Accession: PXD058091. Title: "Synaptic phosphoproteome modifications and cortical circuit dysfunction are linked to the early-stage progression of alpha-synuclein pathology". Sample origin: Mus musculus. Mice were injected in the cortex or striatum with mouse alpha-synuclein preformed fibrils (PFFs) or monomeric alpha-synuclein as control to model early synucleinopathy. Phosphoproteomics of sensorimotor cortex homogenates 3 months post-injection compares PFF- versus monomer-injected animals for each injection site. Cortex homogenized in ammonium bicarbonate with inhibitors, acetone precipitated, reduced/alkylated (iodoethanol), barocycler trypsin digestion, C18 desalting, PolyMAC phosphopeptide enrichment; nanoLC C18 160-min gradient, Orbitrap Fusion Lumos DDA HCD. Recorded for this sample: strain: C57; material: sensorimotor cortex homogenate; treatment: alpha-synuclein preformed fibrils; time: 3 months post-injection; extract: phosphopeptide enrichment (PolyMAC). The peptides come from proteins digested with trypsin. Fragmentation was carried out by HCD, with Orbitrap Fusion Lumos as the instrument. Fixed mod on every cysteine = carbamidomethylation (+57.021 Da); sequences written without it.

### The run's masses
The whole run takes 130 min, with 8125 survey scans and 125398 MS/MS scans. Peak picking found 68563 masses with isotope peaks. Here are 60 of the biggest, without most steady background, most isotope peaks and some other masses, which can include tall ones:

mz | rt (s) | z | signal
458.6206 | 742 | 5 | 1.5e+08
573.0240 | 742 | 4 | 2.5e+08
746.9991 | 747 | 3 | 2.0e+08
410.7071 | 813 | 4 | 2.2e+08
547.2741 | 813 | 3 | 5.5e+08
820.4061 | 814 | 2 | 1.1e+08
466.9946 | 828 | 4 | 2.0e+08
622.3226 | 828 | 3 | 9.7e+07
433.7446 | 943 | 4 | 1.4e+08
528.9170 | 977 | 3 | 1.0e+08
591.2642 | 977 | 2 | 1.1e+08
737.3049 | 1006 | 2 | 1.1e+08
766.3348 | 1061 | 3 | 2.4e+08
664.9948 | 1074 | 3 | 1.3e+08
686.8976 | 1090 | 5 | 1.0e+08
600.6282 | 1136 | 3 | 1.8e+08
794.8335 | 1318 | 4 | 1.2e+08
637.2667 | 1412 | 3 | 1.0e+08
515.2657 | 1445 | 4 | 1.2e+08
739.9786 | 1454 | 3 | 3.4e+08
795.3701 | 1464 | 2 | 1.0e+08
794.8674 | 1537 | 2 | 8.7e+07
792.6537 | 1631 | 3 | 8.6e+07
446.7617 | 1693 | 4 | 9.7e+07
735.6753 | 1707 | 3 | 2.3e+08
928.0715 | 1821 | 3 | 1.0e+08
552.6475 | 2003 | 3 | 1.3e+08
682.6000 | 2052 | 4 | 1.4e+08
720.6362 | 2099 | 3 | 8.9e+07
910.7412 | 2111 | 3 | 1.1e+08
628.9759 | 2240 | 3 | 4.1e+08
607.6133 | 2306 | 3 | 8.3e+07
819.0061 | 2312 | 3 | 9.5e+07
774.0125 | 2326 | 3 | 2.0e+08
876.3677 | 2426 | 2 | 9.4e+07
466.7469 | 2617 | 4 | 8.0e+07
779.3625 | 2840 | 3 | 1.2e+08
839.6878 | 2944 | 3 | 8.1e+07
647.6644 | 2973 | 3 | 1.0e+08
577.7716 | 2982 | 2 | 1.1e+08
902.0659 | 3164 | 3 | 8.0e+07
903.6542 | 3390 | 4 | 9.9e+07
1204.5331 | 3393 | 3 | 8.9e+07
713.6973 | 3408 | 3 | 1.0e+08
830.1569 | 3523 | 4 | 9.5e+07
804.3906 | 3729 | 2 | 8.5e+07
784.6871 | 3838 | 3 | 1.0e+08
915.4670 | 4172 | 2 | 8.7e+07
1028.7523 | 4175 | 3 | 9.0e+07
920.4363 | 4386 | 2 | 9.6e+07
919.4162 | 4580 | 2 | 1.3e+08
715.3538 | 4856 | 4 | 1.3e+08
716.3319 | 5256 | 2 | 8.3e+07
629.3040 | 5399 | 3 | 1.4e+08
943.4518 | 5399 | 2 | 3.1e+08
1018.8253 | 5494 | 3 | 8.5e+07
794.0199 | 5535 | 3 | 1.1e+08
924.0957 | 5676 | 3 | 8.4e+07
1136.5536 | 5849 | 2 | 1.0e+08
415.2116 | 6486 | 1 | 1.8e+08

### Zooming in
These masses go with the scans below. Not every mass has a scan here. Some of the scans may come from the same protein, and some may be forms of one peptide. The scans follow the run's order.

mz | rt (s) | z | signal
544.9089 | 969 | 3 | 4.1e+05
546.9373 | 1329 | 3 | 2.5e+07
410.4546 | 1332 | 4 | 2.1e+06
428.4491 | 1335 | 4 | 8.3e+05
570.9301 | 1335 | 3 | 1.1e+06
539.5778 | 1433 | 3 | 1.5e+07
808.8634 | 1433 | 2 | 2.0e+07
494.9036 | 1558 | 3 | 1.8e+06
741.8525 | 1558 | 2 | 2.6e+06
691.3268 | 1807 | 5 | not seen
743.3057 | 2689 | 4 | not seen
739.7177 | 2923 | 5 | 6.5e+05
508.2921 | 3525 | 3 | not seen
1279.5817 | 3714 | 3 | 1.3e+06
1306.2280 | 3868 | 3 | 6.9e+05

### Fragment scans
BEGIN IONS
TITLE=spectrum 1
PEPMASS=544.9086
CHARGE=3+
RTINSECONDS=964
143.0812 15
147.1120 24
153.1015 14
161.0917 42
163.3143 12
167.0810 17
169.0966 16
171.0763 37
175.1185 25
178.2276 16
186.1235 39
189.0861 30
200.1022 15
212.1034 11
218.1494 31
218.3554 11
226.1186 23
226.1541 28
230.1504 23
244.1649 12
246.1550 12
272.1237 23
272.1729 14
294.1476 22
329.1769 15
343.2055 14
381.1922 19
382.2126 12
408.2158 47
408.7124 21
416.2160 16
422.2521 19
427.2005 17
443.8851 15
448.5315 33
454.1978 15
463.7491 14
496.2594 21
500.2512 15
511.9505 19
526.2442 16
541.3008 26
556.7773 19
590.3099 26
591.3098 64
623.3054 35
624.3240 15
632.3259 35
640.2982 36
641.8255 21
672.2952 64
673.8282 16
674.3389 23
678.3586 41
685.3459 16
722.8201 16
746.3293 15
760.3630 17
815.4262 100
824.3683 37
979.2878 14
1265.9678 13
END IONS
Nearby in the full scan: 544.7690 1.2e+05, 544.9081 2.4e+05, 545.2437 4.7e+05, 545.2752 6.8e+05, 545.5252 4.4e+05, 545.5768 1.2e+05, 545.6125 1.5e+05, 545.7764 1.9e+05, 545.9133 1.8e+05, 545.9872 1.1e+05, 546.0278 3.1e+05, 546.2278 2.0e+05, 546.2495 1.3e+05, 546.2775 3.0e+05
Ion assignments:
147.11,y1 +K
294.15,y2 +M(+15.99)
526.24,y4 +TM
824.37,y8
672.30,y12(2+)
448.53,y12(3+)
722.82,y13(2+) +T
189.09,b2 +TS
230.15,y2-64
760.36,y8-64
623.31,y12-98(2+)
640.30,y12-64(2+)
673.83,y13-98(2+)
171.08,b2-18
272.12,b3-18
161.09,a2
212.10,internal PGG
Top hit: TSTPVRS(+79.97)PGGSTMM(+15.99)K 0.80
Source protein: Paralemmin-1 (Palm, Q9Z0P4), if the peptide is right

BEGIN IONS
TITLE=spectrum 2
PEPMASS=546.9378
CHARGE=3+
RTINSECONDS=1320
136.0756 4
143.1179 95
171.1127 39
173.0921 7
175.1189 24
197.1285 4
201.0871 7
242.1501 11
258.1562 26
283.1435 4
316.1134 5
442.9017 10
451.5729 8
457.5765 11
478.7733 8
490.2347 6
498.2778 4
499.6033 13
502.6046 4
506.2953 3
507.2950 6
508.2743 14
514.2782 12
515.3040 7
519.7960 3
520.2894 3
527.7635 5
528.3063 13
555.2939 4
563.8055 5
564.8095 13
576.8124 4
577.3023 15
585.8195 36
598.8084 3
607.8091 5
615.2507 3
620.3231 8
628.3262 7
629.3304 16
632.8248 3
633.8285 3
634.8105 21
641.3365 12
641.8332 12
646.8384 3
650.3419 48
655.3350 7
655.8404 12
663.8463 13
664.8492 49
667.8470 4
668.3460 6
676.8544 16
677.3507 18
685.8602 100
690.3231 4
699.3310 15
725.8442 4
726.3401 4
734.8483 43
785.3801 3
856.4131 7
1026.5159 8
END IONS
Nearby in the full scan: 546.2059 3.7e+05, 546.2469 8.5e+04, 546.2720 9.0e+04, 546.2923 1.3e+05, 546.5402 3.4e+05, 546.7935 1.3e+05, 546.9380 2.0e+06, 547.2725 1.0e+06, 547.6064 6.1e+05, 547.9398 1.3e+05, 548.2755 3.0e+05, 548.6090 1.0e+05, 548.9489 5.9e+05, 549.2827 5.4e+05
Ion assignments:
175.12,y1 +R
515.30,y4 +PSR
258.16,y4(2+)
527.76,y8(2+)
634.81,y10(2+) +DV
699.33,y11(2+) +E
734.85,y12(2+) +A
490.23,y12(3+)
171.11,b2 +GL
242.15,b3 +A
498.28,y4-17
478.77,y8-98(2+)
528.31,y9-98(2+)
585.82,y10-98(2+)
650.34,y11-98(2+)
690.32,y11-18(2+)
685.86,y12-98(2+)
725.84,y12-18(2+)
726.34,y12-17(2+)
1026.52,b10-98
143.12,a2
514.28,precursor-98(3+)
173.09,internal AE-28
201.09,internal AE
316.11,internal AED
Top hit: GLAEDVTRTT(+79.97)PSRR 0.60 / GLAEDVT(+79.97)RTTPSRR 0.20 / GLAEDVTRT(+79.97)TPSRR 0.15
The fragments leave the site open.
Source protein: Paralemmin-1 (Palm, Q9Z0P4)

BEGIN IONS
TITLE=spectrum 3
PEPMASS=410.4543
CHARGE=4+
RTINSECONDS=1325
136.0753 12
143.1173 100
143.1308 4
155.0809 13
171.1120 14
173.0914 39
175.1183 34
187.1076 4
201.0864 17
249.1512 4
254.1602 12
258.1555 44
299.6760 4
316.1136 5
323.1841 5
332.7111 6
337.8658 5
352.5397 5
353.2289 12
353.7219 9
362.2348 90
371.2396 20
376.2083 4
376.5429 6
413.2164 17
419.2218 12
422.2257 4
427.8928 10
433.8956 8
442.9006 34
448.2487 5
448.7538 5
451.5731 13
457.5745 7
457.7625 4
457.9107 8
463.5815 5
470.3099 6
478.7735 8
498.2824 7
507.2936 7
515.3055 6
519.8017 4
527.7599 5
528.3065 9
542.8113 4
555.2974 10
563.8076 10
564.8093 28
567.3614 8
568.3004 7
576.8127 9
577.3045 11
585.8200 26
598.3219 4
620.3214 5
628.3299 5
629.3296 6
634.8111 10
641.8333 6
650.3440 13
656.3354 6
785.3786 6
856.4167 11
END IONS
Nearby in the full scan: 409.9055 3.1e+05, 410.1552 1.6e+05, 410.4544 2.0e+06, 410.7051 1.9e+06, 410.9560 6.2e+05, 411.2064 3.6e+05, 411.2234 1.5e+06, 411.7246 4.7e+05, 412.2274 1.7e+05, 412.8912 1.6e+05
Ion assignments:
175.12,y1 +R
515.31,y4 +PSR
258.16,y4(2+)
527.76,y8(2+)
577.30,y9(2+) +V
634.81,y10(2+) +D
171.11,b2 +GL
498.28,y4-17
249.15,y4-18(2+)
299.68,y5-98(2+)
478.77,y8-98(2+)
528.31,y9-98(2+)
585.82,y10-98(2+)
650.34,y11-98(2+)
143.12,a2
316.11,internal AED
Top hit: GLAEDVTRTT(+79.97)PSRR 0.75 / GLAEDVT(+79.97)RTTPSRR 0.15 / GLAEDVTRT(+79.97)TPSRR 0.10
The fragments leave the site open.
Source protein: Paralemmin-1 (Palm, Q9Z0P4)

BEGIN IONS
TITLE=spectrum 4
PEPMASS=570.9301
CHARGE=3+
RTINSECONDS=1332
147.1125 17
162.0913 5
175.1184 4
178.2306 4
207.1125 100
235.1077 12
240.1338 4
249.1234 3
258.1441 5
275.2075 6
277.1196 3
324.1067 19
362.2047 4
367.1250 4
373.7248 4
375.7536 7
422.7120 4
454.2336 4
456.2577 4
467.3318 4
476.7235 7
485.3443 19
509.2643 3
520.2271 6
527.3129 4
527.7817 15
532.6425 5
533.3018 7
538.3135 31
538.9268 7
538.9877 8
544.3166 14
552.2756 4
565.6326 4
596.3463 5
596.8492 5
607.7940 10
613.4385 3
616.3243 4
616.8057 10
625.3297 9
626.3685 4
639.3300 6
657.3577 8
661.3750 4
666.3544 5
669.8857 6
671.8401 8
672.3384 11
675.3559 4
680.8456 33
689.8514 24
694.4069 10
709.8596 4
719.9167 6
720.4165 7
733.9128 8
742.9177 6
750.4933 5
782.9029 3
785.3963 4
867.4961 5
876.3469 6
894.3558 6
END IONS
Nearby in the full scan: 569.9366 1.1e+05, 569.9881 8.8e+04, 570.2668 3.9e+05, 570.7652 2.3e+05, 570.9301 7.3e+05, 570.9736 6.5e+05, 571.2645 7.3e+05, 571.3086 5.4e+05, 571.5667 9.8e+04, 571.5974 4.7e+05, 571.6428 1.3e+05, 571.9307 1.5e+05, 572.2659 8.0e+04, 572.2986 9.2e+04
Ion assignments:
147.11,y1 +K
275.21,y2 +K
485.34,y4 +PL
613.44,y5 +K
750.49,y6 +H
375.75,y6(2+)
533.30,y9(2+) +AED
235.11,b2 +SF
467.33,y4-18
625.33,y11-98(2+)
689.85,y12-98(2+)
207.11,a2
Top hit: SFES(+79.97)DAEDHKPLKK 0.99
Source protein: a variant or close relative of Neuronal cell adhesion molecule (Nrcam, Q810U4)

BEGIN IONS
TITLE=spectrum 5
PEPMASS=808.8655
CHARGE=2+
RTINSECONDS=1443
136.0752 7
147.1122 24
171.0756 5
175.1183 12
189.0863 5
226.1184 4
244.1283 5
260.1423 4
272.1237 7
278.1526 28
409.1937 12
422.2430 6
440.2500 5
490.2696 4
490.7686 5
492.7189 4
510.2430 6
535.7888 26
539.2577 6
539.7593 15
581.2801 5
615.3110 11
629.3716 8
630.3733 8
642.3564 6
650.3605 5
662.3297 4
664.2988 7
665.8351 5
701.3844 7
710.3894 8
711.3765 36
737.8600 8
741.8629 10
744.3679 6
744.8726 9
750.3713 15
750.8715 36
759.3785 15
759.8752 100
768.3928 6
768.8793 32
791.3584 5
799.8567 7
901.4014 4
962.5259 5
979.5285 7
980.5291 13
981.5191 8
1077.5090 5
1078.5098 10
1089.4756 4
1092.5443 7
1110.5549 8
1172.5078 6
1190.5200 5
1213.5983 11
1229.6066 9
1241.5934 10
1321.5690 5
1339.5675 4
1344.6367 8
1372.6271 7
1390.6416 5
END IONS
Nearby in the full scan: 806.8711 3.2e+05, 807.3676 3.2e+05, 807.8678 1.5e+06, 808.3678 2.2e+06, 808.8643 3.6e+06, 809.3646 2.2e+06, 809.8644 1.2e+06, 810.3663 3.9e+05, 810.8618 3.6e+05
Ion assignments:
147.11,y1 +K
278.15,y2 +M
409.19,y3 +M
510.24,y4 +T
664.30,y12(2+)
189.09,b2 +TS
642.36,b6
1339.57,b13
260.14,y2-18
1229.61,y12-98
615.31,y12-98(2+)
665.84,y13-98(2+)
171.08,b2-18
272.12,b3-18
711.38,b7-98
1089.48,b11-18
1110.55,b12-98
1190.52,b12-18
1241.59,b13-98
1321.57,b13-18
1372.63,b14-98
759.88,precursor-98(2+)
799.86,precursor-18(2+)
Top hit: TSTPVRS(+79.97)PGGSTMMK 0.98
Source protein: Paralemmin-1 (Palm, Q9Z0P4)

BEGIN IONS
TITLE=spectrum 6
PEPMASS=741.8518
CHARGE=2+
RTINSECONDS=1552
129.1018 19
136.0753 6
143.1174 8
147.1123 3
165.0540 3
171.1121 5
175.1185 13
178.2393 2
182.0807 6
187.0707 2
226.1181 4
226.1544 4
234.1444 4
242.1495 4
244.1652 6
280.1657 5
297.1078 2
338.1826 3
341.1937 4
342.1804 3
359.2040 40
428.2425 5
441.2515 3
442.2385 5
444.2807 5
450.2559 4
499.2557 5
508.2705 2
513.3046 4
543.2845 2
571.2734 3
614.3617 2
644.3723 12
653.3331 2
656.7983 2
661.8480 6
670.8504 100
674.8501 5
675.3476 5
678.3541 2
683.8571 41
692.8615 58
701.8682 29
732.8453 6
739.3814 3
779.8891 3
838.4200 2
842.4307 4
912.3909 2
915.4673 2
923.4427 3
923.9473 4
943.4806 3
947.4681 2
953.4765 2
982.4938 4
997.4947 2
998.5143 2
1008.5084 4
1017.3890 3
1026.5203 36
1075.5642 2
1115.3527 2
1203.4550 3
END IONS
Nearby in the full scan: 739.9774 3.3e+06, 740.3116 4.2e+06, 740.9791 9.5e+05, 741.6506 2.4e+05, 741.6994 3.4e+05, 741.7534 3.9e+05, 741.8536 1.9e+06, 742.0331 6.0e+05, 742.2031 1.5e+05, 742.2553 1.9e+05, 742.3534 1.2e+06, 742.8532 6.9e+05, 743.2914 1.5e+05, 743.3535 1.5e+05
Ion assignments:
175.12,y1 +R
359.20,y3 +PS
656.80,y11(2+)
171.11,b2 +GL
242.15,b3 +A
842.43,b8
943.48,b9 +T
341.19,y3-18
342.18,y3-17
442.24,y4-98
543.28,y5-98
450.26,y8-98(2+)
1026.52,b10-98
143.12,a2
692.86,precursor-98(2+)
732.85,precursor-18(2+)
Top hit: GLAEDVTRTT(+79.97)PSR 0.99
Source protein: Paralemmin-1 (Palm, Q9Z0P4)

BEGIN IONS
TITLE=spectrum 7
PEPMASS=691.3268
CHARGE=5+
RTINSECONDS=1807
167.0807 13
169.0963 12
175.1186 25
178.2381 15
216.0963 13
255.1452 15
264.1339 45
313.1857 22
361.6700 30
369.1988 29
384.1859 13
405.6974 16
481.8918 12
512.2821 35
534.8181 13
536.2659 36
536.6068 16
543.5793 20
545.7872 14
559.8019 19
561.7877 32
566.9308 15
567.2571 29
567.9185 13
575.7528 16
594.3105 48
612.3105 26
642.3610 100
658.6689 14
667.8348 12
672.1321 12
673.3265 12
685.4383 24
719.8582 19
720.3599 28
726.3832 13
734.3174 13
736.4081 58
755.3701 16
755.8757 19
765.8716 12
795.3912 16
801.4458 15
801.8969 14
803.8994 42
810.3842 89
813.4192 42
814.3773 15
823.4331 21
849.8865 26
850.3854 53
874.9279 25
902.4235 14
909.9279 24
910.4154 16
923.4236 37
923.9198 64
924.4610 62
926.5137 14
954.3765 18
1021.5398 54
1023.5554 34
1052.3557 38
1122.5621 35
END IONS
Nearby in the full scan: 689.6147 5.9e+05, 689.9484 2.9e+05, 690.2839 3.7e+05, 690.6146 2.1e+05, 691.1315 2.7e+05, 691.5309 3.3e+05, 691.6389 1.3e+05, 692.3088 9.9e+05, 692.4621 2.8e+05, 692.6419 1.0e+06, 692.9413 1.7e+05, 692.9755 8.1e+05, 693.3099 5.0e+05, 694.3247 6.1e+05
Ion assignments:
175.12,y1 +R
369.20,y3 +GH
810.38,y8
405.70,y8(2+)
1122.56,y11 +PSK
561.79,y11(2+)
612.31,y12(2+) +T
719.86,y14(2+) +SQ
755.37,y15(2+) +A
803.90,y16(2+) +P
536.27,y16(3+)
642.36,b5
575.75,b9(2+)
481.89,b12(3+) +VHG
543.58,b15(3+) +AGG
850.39,b16(2+) +A
567.26,b16(3+)
923.92,b17(2+) +F
667.83,y13-17(2+)
795.39,y16-17(2+)
673.33,b12-98(2+)
765.87,b15-98(2+)
874.93,b17-98(2+)
169.10,internal PA
216.10,internal SQ
313.19,internal PSK
384.19,internal PASQ
720.36,y14(2+) M+1
755.88,y15(2+) M+1
Top hit: RRSLEPS(+79.97)EN(+0.98)VHGAGGAFPASQTPSKPASADGHR 0.90
Source protein: Proto-oncogene tyrosine-protein kinase Src (Src, P05480)

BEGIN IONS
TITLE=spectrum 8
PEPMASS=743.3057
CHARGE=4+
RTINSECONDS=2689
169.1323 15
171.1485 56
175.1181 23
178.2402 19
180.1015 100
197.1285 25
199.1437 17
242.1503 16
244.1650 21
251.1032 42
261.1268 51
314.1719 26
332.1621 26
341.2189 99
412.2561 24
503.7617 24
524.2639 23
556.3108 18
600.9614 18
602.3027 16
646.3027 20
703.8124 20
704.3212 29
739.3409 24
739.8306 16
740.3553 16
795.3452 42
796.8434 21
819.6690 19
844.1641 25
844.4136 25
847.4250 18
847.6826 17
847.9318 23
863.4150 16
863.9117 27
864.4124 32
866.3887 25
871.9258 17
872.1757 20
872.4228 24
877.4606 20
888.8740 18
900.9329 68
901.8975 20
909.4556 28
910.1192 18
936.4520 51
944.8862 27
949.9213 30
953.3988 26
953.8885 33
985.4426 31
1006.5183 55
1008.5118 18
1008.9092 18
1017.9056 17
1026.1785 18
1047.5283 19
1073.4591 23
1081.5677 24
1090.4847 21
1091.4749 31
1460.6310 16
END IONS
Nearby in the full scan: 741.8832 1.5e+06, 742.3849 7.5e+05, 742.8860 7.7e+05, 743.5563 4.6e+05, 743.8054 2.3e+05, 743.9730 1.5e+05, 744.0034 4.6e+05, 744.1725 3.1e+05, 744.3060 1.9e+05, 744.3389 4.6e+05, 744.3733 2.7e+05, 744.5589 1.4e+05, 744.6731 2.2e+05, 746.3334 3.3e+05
Ion assignments:
412.26,y4
556.31,y6 +SG
1047.53,y10
524.26,y10(2+)
646.30,y12(2+) +ED
703.81,y13(2+) +D
739.34,y14(2+) +A
796.84,y15(2+) +D
199.14,b2 +VV
314.17,b3 +D
1460.63,y14-17
888.87,y17-98(2+)
953.40,y18-98(2+)
171.15,a2
Top hit: VVDYSQFQES(+79.97)DDADEDYGRDSGPPAK 0.85
Source protein: Nuclear ubiquitous casein and cyclin-dependent kinase substrate 1 (Nucks1, Q80XU3)

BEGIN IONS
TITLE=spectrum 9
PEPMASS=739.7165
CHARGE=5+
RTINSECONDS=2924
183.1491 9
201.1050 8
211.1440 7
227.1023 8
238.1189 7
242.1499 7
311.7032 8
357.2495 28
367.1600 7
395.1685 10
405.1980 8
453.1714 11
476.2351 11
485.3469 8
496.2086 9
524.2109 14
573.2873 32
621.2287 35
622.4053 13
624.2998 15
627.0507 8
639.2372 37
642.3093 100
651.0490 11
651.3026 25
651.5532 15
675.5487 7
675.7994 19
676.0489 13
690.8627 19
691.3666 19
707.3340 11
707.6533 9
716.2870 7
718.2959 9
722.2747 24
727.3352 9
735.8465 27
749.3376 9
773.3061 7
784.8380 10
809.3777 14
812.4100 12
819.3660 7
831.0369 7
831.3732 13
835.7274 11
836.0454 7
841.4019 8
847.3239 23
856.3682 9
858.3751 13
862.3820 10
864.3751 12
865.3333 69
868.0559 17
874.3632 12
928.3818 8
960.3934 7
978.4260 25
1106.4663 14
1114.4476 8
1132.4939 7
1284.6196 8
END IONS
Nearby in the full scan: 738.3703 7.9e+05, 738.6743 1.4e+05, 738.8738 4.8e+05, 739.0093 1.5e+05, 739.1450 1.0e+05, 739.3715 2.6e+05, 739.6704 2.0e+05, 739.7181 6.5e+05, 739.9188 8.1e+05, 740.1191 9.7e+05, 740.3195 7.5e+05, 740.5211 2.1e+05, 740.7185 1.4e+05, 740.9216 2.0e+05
Ion assignments:
357.25,y3 +PLK
485.35,y4 +K
622.41,y5 +H
311.70,y5(2+)
784.84,y13(2+)
858.38,y14(2+) +F
453.17,b4
524.21,b5 +A
639.24,b6 +D
865.33,b8 +PE
978.43,b9 +I
1106.47,b10 +Q
1284.62,y11-98
707.33,y12-98(2+)
735.85,y13-98(2+)
809.38,y14-98(2+)
621.23,b6-18
847.32,b8-18
960.39,b9-18
395.17,internal DAHA
Top hit: EDAHADPEIQPMKEDDGTFGEYS(+79.97)DAEDHKPLK 0.90
Source protein: Neuronal cell adhesion molecule (Nrcam, Q810U4)

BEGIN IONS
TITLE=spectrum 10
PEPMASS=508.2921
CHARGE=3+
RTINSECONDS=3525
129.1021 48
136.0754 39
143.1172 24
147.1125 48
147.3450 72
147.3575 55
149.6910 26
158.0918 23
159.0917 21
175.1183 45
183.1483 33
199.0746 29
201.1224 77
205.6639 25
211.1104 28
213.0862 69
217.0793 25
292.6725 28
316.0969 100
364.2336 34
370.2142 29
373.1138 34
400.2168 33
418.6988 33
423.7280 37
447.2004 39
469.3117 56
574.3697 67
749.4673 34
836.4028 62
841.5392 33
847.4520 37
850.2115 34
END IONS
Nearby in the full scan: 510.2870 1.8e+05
Ion assignments: no ion series assigned
Top hit: no confident match

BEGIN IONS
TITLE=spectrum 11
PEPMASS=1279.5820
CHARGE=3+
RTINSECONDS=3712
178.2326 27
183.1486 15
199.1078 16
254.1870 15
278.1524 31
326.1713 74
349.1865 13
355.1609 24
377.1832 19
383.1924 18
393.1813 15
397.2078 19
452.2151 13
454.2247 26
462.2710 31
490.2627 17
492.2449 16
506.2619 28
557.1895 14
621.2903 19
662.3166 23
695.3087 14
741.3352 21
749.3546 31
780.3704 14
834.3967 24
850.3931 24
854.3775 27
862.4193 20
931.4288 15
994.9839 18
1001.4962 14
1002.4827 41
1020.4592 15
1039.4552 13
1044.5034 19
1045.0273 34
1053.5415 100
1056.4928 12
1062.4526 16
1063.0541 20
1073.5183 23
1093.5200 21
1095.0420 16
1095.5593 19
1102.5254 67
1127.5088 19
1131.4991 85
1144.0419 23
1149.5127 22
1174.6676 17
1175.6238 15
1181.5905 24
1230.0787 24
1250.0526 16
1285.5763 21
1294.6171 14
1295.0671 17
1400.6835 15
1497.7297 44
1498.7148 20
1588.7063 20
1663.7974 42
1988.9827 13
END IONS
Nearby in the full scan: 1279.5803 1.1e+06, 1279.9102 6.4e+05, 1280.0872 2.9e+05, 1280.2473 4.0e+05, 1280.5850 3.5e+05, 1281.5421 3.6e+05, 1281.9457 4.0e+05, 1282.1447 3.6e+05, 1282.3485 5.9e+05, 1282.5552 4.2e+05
Ion assignments:
278.15,y2 +MK
393.18,y3 +D
506.26,y4 +L
621.29,y5 +D
749.35,y6 +Q
850.39,y7 +T
1149.51,y10 +PSD
1131.50,y10-18
1588.71,y15-98
1250.05,y22-18(2+)
1285.58,y23-18(2+)
377.18,b4-18
490.26,b5-18
662.32,b7-17
1020.46,b11-17
1095.04,b22-17(2+)
1294.62,b26-98(2+)
199.11,a2
Top hit: EPAPLNGSAAELPATKEENQTGPTTT(+79.97)PSDTQDLDMK as its M+2 isotope 0.30 / EPAPLNGSAAELPATKEENQTGPTT(+79.97)TPSDTQDLDMK as its M+2 isotope 0.10 / EPAPLNGSAAELPATKEENQTGPTTTPS(+79.97)DTQDLDMK as its M+2 isotope 0.05 / EPAPLNGSAAELPATKEENQTGPT(+79.97)TTPSDTQDLDMK as its M+2 isotope 0.05
The fragments leave the site open.
Source protein: Paralemmin-1 (Palm, Q9Z0P4), if the peptide is right

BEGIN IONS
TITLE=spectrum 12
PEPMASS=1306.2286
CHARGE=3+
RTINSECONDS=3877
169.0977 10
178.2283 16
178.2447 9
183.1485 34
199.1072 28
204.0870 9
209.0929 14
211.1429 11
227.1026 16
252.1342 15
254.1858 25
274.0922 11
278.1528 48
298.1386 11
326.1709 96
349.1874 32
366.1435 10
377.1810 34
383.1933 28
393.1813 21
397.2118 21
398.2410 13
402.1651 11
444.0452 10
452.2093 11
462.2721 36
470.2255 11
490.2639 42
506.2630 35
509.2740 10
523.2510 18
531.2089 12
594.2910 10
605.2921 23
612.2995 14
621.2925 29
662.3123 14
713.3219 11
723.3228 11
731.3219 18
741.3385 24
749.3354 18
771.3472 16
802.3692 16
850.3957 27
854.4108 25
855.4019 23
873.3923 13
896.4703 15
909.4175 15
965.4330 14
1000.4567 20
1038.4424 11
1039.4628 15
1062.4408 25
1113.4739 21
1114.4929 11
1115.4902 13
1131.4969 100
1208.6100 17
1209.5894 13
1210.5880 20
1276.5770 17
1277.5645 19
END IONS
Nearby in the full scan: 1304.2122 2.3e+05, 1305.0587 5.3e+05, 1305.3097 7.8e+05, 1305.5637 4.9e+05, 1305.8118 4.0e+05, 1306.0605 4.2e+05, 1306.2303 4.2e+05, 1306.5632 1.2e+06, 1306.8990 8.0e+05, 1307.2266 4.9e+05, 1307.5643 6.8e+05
Ion assignments:
278.15,y2 +MK
393.18,y3 +D
506.26,y4 +L
621.29,y5 +D
749.34,y6 +Q
850.40,y7 +T
965.43,y8 +D
227.10,b2 +EP
298.14,b3 +A
1000.46,b19(2+)
1131.50,y10-98
909.42,y17-98(2+)
209.09,b2-18
377.18,b4-18
490.26,b5-18
605.29,b6-17
662.31,b7-17
199.11,a2
398.24,internal PATK
Top hit: EPAPLNGS(+79.97)AAELPATKEENQTGPTTTPS(+79.97)DTQDLDMK as its M+2 isotope 0.25 / EPAPLNGSAAELPATKEENQTGPTTT(+79.97)PS(+79.97)DTQDLDMK as its M+2 isotope 0.20 / EPAPLNGSAAELPATKEENQTGPT(+79.97)TTPS(+79.97)DTQDLDMK as its M+2 isotope 0.05 / EPAPLNGSAAELPATKEENQTGPTT(+79.97)TPS(+79.97)DTQDLDMK as its M+2 isotope 0.05
The fragments leave the site open.
Source protein: Paralemmin-1 (Palm, Q9Z0P4), if the peptide is right

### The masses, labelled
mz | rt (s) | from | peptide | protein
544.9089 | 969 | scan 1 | TSTPVRS(+79.97)PGGSTMM(+15.99)K (uncertain) | Palm, if the peptide is right
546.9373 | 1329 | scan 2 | GLAEDVTRTT(+79.97)PSRR (site uncertain) | Palm
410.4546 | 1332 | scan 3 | GLAEDVTRTT(+79.97)PSRR (site uncertain) | Palm
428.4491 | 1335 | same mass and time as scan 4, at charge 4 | SFES(+79.97)DAEDHKPLKK | a variant or close relative of Nrcam
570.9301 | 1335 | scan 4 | SFES(+79.97)DAEDHKPLKK | a variant or close relative of Nrcam
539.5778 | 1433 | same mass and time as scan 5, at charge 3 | TSTPVRS(+79.97)PGGSTMMK | Palm
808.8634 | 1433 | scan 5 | TSTPVRS(+79.97)PGGSTMMK | Palm
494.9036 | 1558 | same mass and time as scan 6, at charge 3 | GLAEDVTRTT(+79.97)PSR | Palm
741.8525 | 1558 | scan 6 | GLAEDVTRTT(+79.97)PSR | Palm
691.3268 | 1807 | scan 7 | RRSLEPS(+79.97)EN(+0.98)VHGAGGAFPASQTPSKPASADGHR | Src
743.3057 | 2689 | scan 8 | VVDYSQFQES(+79.97)DDADEDYGRDSGPPAK | Nucks1
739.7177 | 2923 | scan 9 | EDAHADPEIQPMKEDDGTFGEYS(+79.97)DAEDHKPLK | Nrcam
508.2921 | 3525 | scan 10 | no label | -
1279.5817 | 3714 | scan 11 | EPAPLNGSAAELPATKEENQTGPTTT(+79.97)PSDTQDLDMK as its M+2 isotope (only a guess) | Palm, if the peptide is right
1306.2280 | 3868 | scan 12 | EPAPLNGS(+79.97)AAELPATKEENQTGPTTTPS(+79.97)DTQDLDMK as its M+2 isotope (only a guess) | Palm, if the peptide is right

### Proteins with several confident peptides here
- Scans 2, 3, 5 and 6: 3 peptides of Paralemmin-1 (Palm, Q9Z0P4). These scans cover residues 151-165 and 257-270 of its 383 residues. Scans 1, 11 and 12 may belong here too.
- Scans 4 and 9: 2 peptides of Neuronal cell adhesion molecule (Nrcam, Q810U4) or of its close relatives.